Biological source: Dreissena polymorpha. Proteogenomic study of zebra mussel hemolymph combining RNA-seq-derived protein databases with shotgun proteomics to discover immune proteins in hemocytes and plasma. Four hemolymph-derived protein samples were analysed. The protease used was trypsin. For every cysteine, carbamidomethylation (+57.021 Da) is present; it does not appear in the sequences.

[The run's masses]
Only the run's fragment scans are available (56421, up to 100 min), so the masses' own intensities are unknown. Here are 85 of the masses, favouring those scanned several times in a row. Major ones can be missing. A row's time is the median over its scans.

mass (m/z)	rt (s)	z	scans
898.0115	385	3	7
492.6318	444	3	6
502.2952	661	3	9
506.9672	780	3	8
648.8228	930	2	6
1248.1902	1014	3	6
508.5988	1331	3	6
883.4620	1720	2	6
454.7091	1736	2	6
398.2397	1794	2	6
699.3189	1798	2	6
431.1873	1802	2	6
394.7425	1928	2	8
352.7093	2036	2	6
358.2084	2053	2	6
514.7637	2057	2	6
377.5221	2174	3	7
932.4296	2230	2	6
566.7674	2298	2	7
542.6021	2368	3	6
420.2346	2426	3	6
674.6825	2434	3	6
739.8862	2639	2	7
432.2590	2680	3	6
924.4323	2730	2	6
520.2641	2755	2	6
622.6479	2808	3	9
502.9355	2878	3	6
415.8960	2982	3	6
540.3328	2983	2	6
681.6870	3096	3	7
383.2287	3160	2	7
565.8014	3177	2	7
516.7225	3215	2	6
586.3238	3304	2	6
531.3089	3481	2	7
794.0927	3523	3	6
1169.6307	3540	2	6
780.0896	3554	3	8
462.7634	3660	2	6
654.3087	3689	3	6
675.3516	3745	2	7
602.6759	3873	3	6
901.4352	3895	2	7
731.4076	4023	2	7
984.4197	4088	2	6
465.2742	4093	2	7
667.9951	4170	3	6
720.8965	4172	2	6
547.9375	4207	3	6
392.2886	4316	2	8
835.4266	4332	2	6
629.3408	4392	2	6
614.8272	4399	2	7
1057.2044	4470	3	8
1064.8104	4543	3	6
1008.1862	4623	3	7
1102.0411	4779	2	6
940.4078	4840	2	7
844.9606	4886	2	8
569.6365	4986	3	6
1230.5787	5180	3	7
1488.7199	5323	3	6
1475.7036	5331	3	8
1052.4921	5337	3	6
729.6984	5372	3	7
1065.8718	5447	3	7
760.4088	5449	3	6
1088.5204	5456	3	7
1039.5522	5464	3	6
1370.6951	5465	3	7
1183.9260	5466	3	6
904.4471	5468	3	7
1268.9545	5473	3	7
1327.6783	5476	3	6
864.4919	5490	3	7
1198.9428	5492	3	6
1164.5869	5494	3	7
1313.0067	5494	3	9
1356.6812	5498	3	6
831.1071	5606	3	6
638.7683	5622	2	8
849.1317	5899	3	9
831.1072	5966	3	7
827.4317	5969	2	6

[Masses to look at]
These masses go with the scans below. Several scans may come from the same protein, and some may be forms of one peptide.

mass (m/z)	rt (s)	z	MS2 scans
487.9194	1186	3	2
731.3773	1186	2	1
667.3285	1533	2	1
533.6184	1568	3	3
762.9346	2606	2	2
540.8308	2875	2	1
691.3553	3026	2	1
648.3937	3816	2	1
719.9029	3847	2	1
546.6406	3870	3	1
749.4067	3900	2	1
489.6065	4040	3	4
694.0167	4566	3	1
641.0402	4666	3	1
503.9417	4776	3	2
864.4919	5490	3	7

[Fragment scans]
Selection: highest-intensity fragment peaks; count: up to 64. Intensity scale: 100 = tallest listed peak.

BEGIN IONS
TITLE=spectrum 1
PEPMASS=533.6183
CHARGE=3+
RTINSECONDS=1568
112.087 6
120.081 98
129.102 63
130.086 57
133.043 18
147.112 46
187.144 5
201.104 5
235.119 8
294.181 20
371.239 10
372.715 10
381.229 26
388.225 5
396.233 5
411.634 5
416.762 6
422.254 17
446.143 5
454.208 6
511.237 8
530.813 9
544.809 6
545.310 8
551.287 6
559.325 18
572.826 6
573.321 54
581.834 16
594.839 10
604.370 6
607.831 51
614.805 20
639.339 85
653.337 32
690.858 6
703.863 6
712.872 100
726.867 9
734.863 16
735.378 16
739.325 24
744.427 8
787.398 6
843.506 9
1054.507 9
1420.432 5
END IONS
Top candidate: unidentified

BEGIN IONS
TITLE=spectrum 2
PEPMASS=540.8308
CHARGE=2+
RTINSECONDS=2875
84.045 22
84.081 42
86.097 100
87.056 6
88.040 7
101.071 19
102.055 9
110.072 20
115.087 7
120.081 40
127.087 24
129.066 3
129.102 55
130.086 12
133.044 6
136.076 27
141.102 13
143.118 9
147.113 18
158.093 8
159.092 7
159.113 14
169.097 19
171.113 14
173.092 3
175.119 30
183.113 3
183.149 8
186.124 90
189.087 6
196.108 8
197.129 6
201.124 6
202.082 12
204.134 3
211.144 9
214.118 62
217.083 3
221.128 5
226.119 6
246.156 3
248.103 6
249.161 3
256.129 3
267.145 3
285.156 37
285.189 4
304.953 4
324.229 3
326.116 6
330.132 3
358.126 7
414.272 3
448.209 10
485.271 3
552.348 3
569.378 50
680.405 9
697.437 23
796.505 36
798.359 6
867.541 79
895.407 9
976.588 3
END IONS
Top candidate: NVAVQPILAR, probability 0.99
From: UNC-45/Cro1/She4 central domain-containing protein (DPMN_069519, A0A9D3YZN4)
Matched peaks:
y1 175.119
y2 246.156
y5 569.378
y5^2 285.189
y6 697.437
y7 796.505
y8 867.541
b2 214.118
b3 285.156
y1-NH3 158.093
y5-NH3 552.348
y6-NH3 680.405
b2-H2O 196.108
b3-H2O 267.145
a1 87.056
a2 186.124
int. VA-CO 143.118
int. VA 171.113
int. PI-CO 183.149
int. PI 211.144
int. QP 226.119
int. PIL 324.229
Imm-Q-NH3 84.045
Imm-L/I 86.097
Imm-Q 101.071

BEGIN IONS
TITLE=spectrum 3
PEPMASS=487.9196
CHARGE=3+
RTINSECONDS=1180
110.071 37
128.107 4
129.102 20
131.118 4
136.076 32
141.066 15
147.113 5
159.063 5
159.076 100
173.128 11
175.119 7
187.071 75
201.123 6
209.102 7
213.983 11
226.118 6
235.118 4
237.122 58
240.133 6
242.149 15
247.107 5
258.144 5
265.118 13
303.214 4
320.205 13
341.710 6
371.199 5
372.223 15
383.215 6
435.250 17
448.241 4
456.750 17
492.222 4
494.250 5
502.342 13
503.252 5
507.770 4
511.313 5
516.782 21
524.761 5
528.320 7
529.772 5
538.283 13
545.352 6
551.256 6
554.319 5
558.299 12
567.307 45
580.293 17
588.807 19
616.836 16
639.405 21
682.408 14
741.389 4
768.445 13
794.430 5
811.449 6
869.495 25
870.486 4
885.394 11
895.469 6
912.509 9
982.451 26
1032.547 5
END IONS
Top candidate: (+43.01)-DAVTYTEHAKRK, probability 0.30 or DAVTYTEHAK(+43.01)RK, probability 0.05
From: Histone H4 (DPMN_003386, A0A9D4BDI8), if the peptide is right
Matched peaks for the first candidate:
y1 147.113
y2 303.214
y4 502.342
y5 639.405
y5^2 320.205
y6 768.445
y7 869.495
y7^2 435.250
y8 1032.547
y8^2 516.782
y9^2 567.307
y10^2 616.836
y1-H2O 129.102
y8-H2O^2 507.770
y9-H2O^2 558.299
Imm-H 110.071
Imm-Y 136.076

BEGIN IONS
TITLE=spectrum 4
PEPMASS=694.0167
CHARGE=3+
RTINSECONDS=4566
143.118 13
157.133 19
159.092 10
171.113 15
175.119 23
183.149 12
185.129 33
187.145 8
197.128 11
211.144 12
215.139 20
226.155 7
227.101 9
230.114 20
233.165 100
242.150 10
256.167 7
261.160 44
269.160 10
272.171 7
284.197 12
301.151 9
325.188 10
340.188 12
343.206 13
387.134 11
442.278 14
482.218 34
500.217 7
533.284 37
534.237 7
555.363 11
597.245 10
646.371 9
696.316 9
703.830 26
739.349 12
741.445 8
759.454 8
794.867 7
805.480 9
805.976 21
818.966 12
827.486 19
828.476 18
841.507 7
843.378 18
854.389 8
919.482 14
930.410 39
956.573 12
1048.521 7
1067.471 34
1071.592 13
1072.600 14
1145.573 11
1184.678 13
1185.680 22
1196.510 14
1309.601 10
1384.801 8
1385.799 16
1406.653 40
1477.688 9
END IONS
Top candidate: FIITQAPLEHSFVDFCR, probability 0.99
From: protein-tyrosine-phosphatase (DPMN_066464, A0A9D3YZ09)
Matched peaks:
y1 175.119
y3 482.218
y4 597.245
y5 696.316
y6 843.378
y7 930.410
y8 1067.471
y8^2 534.237
y9 1196.510
y10 1309.601
y11 1406.653
y11^2 703.830
y12 1477.688
y12^2 739.349
b2 261.160
y13-NH3^2 794.867
a2 233.165
int. PL-CO 183.149
int. IT-CO 187.145
int. IT-H2O 197.128
int. PL 211.144
int. IT 215.139
int. TQ 230.114
int. TQA 301.151
int. PLE 340.188

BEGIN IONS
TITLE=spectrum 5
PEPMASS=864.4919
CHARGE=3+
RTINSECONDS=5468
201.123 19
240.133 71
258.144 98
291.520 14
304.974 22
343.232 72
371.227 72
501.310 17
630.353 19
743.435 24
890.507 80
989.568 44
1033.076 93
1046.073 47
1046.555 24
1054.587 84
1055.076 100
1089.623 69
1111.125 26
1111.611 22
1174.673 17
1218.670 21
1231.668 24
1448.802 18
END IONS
Top candidate: ISGLIYEETRGVLK(+43.01)VFLENVIR, probability 0.30
From: Histone H4 (DPMN_003386, A0A9D4BDI8), if the peptide is right
Matched peaks:
y4 501.310
y5 630.353
y6 743.435
y7 890.507
y8 989.568
y17^2 1054.587
y18^2 1111.125
b2 201.123
b3 258.144
b4 371.227
b18^2 1046.073
b3-H2O 240.133
a4 343.232

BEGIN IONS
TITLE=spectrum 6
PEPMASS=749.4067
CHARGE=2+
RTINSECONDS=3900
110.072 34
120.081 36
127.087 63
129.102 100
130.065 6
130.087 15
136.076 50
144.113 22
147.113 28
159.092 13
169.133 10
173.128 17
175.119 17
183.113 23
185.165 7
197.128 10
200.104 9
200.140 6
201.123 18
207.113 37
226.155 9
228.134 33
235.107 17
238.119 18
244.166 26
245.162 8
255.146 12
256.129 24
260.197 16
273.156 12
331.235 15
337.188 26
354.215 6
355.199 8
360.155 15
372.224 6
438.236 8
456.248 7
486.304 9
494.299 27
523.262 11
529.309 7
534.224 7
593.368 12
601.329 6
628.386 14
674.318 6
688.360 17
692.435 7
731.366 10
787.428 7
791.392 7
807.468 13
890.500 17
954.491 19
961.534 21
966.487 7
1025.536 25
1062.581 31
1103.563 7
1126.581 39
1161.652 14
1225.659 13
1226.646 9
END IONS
Top candidate: K(+43.01)TVTAM(+15.99)DVVYALK, probability 0.90
From: Histone H4 (DPMN_003386, A0A9D4BDI8)
Matched peaks:
y1 147.113
y2 260.197
y3 331.235
y4 494.299
y5 593.368
y6 692.435
y7 807.468
y8 954.491
y9 1025.536
y10 1126.581
y11 1225.659
b2 273.156
b3 372.224
y1-H2O 129.102
y1-NH3 130.087
y8-CH4SO 890.500
y9-CH4SO 961.534
y10-CH4SO 1062.581
y11-CH4SO 1161.652
b2-H2O 255.146
b2-NH3 256.129
b3-H2O 354.215
b3-NH3 355.199
b4-NH3 456.248
b6-NH3 674.318
a1 144.113
a2 245.162
Imm-Y 136.076

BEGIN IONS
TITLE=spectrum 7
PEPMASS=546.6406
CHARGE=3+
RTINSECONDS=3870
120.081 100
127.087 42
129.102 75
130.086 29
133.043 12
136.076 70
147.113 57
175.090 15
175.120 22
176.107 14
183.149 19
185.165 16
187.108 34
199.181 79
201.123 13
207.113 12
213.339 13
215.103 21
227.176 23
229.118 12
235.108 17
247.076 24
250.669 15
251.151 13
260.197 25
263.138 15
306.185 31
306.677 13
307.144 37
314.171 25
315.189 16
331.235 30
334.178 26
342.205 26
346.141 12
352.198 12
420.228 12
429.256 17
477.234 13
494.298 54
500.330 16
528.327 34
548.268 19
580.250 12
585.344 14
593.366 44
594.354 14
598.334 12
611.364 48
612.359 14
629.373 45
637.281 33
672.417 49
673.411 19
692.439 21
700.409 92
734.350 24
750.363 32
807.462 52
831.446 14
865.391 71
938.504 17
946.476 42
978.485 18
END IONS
Against scan 6, the neutral mass is about 140.10 Da heavier. Recurring here: scan 6's y1, y2, y3, y4, y5, y6 and y7.
Top candidate: RK(+43.01)TVTAMDVVYALK, probability 0.85
From: Histone H4 (DPMN_003386, A0A9D4BDI8)
Matched peaks:
y1 147.113
y2 260.197
y3 331.235
y4 494.298
y5 593.366
y6 692.439
y7 807.462
y8 938.504
b3 429.256
b4 528.327
b5 629.373
b5^2 315.189
b6 700.409
b7 831.446
b8 946.476
y1-H2O 129.102
y1-NH3 130.086
b5-H2O 611.364
b5-H2O^2 306.185
b5-NH3^2 306.677
a4 500.330
a6 672.417
int. DV-CO 187.108
int. TV 201.123
int. YA-CO 207.113
int. DV 215.103
int. YA 235.108
int. MD 247.076
int. VY 263.138
int. DVV 314.171
int. VYA 334.178
int. MDV 346.141
int. DVVY 477.234
Imm-Y 136.076

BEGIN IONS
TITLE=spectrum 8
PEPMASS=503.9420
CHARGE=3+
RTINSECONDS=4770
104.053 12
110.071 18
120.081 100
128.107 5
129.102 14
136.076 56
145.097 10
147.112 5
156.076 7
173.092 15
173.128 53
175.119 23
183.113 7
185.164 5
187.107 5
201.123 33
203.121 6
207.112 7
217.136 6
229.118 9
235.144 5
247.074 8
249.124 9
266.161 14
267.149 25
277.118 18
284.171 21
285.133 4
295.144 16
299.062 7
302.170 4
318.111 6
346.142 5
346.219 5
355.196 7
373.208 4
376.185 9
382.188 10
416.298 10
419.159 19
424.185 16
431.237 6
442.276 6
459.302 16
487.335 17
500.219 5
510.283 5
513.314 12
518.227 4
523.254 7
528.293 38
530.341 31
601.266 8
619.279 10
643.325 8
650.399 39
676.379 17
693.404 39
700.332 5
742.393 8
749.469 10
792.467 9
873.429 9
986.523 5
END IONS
Top candidate: TVTAMDVVYALK(+43.01)R, probability 0.90
From: Histone H4 (DPMN_003386, A0A9D4BDI8)
Matched peaks:
y1 175.119
y2 346.219
y3 459.302
y4 530.341
y5 693.404
y6 792.467
b2 201.123
b3 302.170
b4 373.208
b6 619.279
y3-NH3 442.276
y4-NH3 513.314
y5-NH3 676.379
b2-H2O 183.113
b4-H2O 355.196
b6-H2O 601.266
b7-H2O 700.332
a2 173.128
int. AMD 318.111
int. MDV 346.142
int. TAMD 419.159
Imm-M 104.053
Imm-Y 136.076

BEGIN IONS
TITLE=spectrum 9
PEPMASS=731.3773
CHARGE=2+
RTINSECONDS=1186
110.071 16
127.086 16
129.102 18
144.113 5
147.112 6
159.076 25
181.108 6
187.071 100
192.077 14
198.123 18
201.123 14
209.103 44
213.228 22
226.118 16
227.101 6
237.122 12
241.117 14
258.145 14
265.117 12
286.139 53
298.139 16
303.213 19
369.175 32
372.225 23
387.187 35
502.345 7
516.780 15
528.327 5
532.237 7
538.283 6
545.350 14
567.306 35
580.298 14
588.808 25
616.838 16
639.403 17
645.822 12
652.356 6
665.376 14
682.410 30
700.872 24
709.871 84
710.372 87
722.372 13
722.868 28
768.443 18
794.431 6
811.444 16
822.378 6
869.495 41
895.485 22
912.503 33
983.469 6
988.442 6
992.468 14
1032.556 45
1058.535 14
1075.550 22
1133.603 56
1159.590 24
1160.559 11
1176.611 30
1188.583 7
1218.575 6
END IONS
Top candidate: DAVTYTEHAK(+43.01)RK, probability 0.90
From: Histone H4 (DPMN_003386, A0A9D4BDI8)
Matched peaks:
y1 147.112
y2 303.213
y4 545.350
y5 682.410
y6 811.444
y7 912.503
y8 1075.550
y8^2 538.283
y9 1176.611
y9^2 588.808
b2 187.071
b3 286.139
b4 387.187
b9 988.442
y1-H2O 129.102
y4-NH3 528.327
y5-NH3 665.376
y6-NH3 794.431
y8-NH3 1058.535
y9-NH3 1159.590
y9-NH3^2 580.298
b4-H2O 369.175
b5-H2O 532.237
a2 159.076
a3 258.145
precursor-H2O^2 722.372
precursor-NH3^2 722.868
int. HA-CO 181.108
int. VT 201.123
int. HA 209.103
int. TY-CO 237.122
int. TY 265.117
Imm-H 110.071

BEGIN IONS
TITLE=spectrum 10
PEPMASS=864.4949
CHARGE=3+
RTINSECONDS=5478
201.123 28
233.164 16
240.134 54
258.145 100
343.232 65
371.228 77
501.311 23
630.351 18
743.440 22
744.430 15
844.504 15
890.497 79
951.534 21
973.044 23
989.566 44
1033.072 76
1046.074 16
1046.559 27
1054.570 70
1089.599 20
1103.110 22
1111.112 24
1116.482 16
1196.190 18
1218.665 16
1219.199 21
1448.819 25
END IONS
Top candidate: ISGLIYEETRGVLK(+43.01)VFLENVIR, probability 0.80
From: Histone H4 (DPMN_003386, A0A9D4BDI8), if the peptide is right
Matched peaks:
y4 501.311
y5 630.351
y6 743.440
y7 890.497
y8 989.566
y16^2 973.044
y17^2 1054.570
y18^2 1111.112
y20^2 1196.190
b2 201.123
b3 258.145
b4 371.228
b18^2 1046.074
b19^2 1103.110
b3-H2O 240.134
a4 343.232

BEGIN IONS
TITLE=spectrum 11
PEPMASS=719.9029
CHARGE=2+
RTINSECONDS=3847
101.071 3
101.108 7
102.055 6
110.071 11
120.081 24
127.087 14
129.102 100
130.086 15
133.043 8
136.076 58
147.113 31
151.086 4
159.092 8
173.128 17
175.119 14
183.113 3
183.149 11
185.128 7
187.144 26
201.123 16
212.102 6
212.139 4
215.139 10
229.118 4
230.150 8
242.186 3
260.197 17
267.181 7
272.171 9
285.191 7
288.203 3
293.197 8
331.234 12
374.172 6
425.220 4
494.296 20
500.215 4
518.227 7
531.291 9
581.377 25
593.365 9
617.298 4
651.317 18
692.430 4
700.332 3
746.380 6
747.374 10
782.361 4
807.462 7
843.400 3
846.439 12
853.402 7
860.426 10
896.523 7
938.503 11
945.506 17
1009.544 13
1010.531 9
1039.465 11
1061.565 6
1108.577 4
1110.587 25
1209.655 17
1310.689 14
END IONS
Compared with scan 6, this peptide measures about 59.01 Da lighter. Recurring here: that scan's y1, y2, y3, y4, y5, y6 and y7.
Top candidate: KTVTAMDVVYALK, probability 0.99
From: Histone H4 (DPMN_003386, A0A9D4BDI8)
Matched peaks:
y1 147.113
y2 260.197
y3 331.234
y4 494.296
y5 593.365
y6 692.430
y7 807.462
y8 938.503
y9 1009.544
y10 1110.587
y11 1209.655
y12 1310.689
b2 230.150
b7 747.374
b8 846.439
b9 945.506
b10 1108.577
y1-H2O 129.102
y1-NH3 130.086
y2-H2O 242.186
b2-H2O 212.139
a1 101.108
int. TV-CO 173.128
int. TV-H2O 183.113
int. AL 185.128
int. TV 201.123
Imm-Y 136.076

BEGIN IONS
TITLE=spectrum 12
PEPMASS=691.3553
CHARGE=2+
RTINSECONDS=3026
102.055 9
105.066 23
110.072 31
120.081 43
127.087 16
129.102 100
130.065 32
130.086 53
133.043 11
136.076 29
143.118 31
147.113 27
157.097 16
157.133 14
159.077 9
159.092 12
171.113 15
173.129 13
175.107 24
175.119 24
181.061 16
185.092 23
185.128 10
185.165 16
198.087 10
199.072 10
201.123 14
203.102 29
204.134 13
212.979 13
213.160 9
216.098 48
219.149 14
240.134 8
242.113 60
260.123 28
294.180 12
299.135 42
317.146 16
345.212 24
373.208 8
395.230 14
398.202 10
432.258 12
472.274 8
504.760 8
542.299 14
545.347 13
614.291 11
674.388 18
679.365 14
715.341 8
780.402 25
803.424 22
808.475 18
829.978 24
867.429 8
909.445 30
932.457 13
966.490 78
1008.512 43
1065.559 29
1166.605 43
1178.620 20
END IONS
Top candidate: SQTVYEEIGTVR, probability 0.90
From: UNC-45/Cro1/She4 central domain-containing protein (DPMN_069519, A0A9D3YZN4)
Matched peaks:
y1 175.119
y4 432.258
y5 545.347
y6 674.388
y7 803.424
y8 966.490
y9 1065.559
y10 1166.605
b2 216.098
b3 317.146
b2-H2O 198.087
b2-NH3 199.072
b3-H2O 299.135
b4-H2O 398.202
Imm-E 102.055
Imm-Y 136.076

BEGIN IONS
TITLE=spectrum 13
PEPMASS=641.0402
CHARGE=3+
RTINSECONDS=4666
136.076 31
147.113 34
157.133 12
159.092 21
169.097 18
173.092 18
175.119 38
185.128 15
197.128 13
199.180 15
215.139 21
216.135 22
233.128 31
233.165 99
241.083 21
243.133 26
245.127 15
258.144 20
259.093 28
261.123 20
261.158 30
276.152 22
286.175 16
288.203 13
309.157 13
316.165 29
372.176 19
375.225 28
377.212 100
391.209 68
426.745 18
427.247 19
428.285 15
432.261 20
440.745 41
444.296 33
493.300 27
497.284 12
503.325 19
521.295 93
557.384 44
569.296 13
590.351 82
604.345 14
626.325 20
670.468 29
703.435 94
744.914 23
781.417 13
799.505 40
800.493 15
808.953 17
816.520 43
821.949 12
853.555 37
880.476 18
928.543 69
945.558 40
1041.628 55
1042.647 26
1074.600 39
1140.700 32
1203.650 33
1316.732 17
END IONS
Top candidate: IRNHPYVIEEILGLVR, probability 0.99
From: B box-type domain-containing protein (DPMN_094755, A0A9D4R2Y3)
Matched peaks:
y1 175.119
y4 444.296
y5 557.384
y6 670.468
y7 799.505
y8 928.543
y9 1041.628
y10 1140.700
b4 521.295
b6 781.417
b6^2 391.209
b7 880.476
b7^2 440.745
b8^2 497.284
b10^2 626.325
a4 493.300
int. IEE 372.176
Imm-Y 136.076

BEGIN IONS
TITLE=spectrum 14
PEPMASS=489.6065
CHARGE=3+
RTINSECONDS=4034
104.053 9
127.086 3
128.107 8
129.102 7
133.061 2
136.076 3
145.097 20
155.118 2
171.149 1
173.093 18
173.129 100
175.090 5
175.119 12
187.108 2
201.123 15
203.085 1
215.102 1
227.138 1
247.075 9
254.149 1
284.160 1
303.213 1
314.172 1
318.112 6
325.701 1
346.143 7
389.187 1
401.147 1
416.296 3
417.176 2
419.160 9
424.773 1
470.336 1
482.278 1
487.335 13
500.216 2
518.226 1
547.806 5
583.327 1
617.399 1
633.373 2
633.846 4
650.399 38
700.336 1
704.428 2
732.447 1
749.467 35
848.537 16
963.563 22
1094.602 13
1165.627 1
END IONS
Against scan 8, this peptide measures about 43.01 Da lighter. Shared peaks include that scan's b2 and y1. Moved by the same mass: scan 8's y2 to 303.213, y3 to 416.296, y4 to 487.335, y5 to 650.399, y6 to 749.467.
Top candidate: TVTAMDVVYALKR, probability 0.99
From: Histone H4 (DPMN_003386, A0A9D4BDI8)
Matched peaks:
y1 175.119
y2 303.213
y3 416.296
y4 487.335
y5 650.399
y5^2 325.701
y6 749.467
y7 848.537
y7^2 424.773
y8 963.563
y9 1094.602
y9^2 547.806
y10^2 583.327
y11^2 633.846
b2 201.123
y5-NH3 633.373
y6-NH3 732.447
b3-H2O 284.160
b7-H2O 700.336
a2 173.129
int. TA-CO 145.097
int. TA 173.093
int. AM-CO 175.090
int. DV-CO 187.108
int. AM 203.085
int. DV 215.102
int. MD 247.075
int. DVV 314.172
int. AMD 318.112
int. MDV 346.143
int. TAMD 419.160
Imm-M 104.053
Imm-Y 136.076

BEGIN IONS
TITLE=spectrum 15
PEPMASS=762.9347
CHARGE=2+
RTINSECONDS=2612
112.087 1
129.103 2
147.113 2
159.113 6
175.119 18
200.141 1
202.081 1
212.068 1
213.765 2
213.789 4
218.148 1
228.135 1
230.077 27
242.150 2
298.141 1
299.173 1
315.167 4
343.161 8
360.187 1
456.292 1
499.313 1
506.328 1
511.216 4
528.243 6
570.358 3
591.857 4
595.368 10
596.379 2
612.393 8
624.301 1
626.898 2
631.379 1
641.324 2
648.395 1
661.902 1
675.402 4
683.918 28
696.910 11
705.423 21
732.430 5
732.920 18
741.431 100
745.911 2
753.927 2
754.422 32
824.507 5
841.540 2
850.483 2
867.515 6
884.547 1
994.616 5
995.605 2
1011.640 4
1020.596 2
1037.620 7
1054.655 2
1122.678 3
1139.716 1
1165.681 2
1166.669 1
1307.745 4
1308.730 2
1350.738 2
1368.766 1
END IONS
Top candidate: DNIQGITK(+43.01)PAIRR, probability 0.90
From: Histone H4 (DPMN_003386, A0A9D4BDI8)
Matched peaks:
y1 175.119
y5 612.393
y7 884.547
y8^2 499.313
y9 1054.655
y10^2 591.857
y11^2 648.395
y12^2 705.423
b2 230.077
b3 343.161
b5 528.243
b6 641.324
b12 1350.738
y5-NH3 595.368
y7-NH3 867.515
y9-NH3 1037.620
y10-NH3 1165.681
y12-NH3^2 696.910
b2-H2O 212.068
b5-NH3 511.216
b6-NH3 624.301
a2 202.081
a3 315.167
precursor-H2O^2 753.927
precursor-NH3^2 754.422
int. NI-CO 200.141
int. NI 228.135
int. IQ 242.150
int. IQG 299.173
Imm-R-NH3 112.087

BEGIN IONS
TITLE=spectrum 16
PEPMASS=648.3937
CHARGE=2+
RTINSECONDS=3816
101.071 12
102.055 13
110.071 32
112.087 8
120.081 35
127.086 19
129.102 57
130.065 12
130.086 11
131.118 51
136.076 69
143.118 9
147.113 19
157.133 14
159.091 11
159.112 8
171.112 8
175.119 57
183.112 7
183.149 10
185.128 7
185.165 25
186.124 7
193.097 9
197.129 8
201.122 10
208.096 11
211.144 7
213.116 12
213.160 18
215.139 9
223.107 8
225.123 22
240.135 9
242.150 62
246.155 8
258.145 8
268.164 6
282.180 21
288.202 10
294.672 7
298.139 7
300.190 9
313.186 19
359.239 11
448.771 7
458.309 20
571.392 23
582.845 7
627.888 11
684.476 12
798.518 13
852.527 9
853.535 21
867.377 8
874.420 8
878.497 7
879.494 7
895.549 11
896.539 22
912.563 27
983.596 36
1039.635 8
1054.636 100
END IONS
Top candidate: LQAANNLIVLAR, probability 0.99
From: UNC-45/Cro1/She4 central domain-containing protein (DPMN_069519, A0A9D3YZN4)
Matched peaks:
y1 175.119
y2 246.155
y3 359.239
y4 458.309
y5 571.392
y6 684.476
y7 798.518
y8 912.563
y9 983.596
y10 1054.636
b2 242.150
b3 313.186
b2-NH3 225.123
Imm-Q 101.071
Imm-R-NH3 112.087

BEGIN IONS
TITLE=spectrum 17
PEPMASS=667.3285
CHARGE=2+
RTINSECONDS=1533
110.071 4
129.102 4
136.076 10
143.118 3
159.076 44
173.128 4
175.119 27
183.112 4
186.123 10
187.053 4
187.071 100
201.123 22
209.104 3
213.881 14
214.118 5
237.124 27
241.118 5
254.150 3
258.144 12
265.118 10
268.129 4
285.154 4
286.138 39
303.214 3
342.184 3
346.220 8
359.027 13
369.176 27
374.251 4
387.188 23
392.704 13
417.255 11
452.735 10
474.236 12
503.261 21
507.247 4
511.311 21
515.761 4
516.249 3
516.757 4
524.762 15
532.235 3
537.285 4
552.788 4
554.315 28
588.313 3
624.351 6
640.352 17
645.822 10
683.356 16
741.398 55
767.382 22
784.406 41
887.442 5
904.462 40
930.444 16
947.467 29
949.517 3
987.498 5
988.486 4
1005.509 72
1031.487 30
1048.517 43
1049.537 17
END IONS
Against scan 9, the neutral mass is about 128.10 Da lighter. The peaks in common include scan 9's b2, b3 and b4. Moved by the same mass: that scan's y2 to 175.119 (y1 here), y4 to 417.255 (y3 here), y5 to 554.315 (y4 here), y6 to 683.356 (y5 here), y7 to 784.406 (y6 here).
Top candidate: DAVTYTEHAK(+43.01)R, probability 0.90
From: Histone H4 (DPMN_003386, A0A9D4BDI8)
Matched peaks:
y1 175.119
y2 346.220
y3 417.255
y4 554.315
y5 683.356
y5^2 342.184
y6 784.406
y6^2 392.704
y7 947.467
y7^2 474.236
y8 1048.517
y8^2 524.762
b2 187.071
b3 286.138
b4 387.188
y4-NH3 537.285
y6-NH3 767.382
y7-NH3 930.444
y8-NH3 1031.487
y8-H2O^2 515.761
y8-NH3^2 516.249
b3-H2O 268.129
b4-H2O 369.176
b5-H2O 532.235
a2 159.076
a3 258.144
int. VT-CO 173.128
int. VT-H2O 183.112
int. VT 201.123
int. HA 209.104
int. TY-CO 237.124
int. TY 265.118
Imm-H 110.071
Imm-Y 136.076

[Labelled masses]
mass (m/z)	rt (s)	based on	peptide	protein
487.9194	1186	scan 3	(+43.01)-DAVTYTEHAKRK (only a guess)	Histone H4 (A0A9D4BDI8), if the peptide is right
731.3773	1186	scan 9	DAVTYTEHAK(+43.01)RK	Histone H4 (A0A9D4BDI8)
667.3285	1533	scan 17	DAVTYTEHAK(+43.01)R	Histone H4 (A0A9D4BDI8)
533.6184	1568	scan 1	unlabelled	-
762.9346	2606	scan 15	DNIQGITK(+43.01)PAIRR	Histone H4 (A0A9D4BDI8)
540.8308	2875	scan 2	NVAVQPILAR	UNC-45/Cro1/She4 central domain-containing protein (A0A9D3YZN4)
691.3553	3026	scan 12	SQTVYEEIGTVR	UNC-45/Cro1/She4 central domain-containing protein (A0A9D3YZN4)
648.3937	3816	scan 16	LQAANNLIVLAR	UNC-45/Cro1/She4 central domain-containing protein (A0A9D3YZN4)
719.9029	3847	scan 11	KTVTAMDVVYALK	Histone H4 (A0A9D4BDI8)
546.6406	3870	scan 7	RK(+43.01)TVTAMDVVYALK	Histone H4 (A0A9D4BDI8)
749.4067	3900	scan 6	K(+43.01)TVTAM(+15.99)DVVYALK	Histone H4 (A0A9D4BDI8)
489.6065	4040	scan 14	TVTAMDVVYALKR	Histone H4 (A0A9D4BDI8)
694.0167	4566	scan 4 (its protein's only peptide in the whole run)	FIITQAPLEHSFVDFCR	protein-tyrosine-phosphatase (A0A9D3YZ09) (rests on one peptide)
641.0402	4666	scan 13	IRNHPYVIEEILGLVR	B box-type domain-containing protein (A0A9D4R2Y3)
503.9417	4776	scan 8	TVTAMDVVYALK(+43.01)R	Histone H4 (A0A9D4BDI8)
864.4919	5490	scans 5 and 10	ISGLIYEETRGVLK(+43.01)VFLENVIR (uncertain)	Histone H4 (A0A9D4BDI8), if the peptide is right

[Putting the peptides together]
- Scans 2, 12 and 16: 3 peptides of UNC-45/Cro1/She4 central domain-containing protein (DPMN_069519, A0A9D3YZN4). These scans cover residues 109-118, 155-166 and 214-225 of its 467 residues.
- Scans 6, 7, 8, 9, 11, 14, 15 and 17: 6 peptides of Histone H4 (DPMN_003386, A0A9D4BDI8). These scans cover residues 25-37 and 69-93 of its 103 residues. Scans 3, 5 and 10 may belong here too.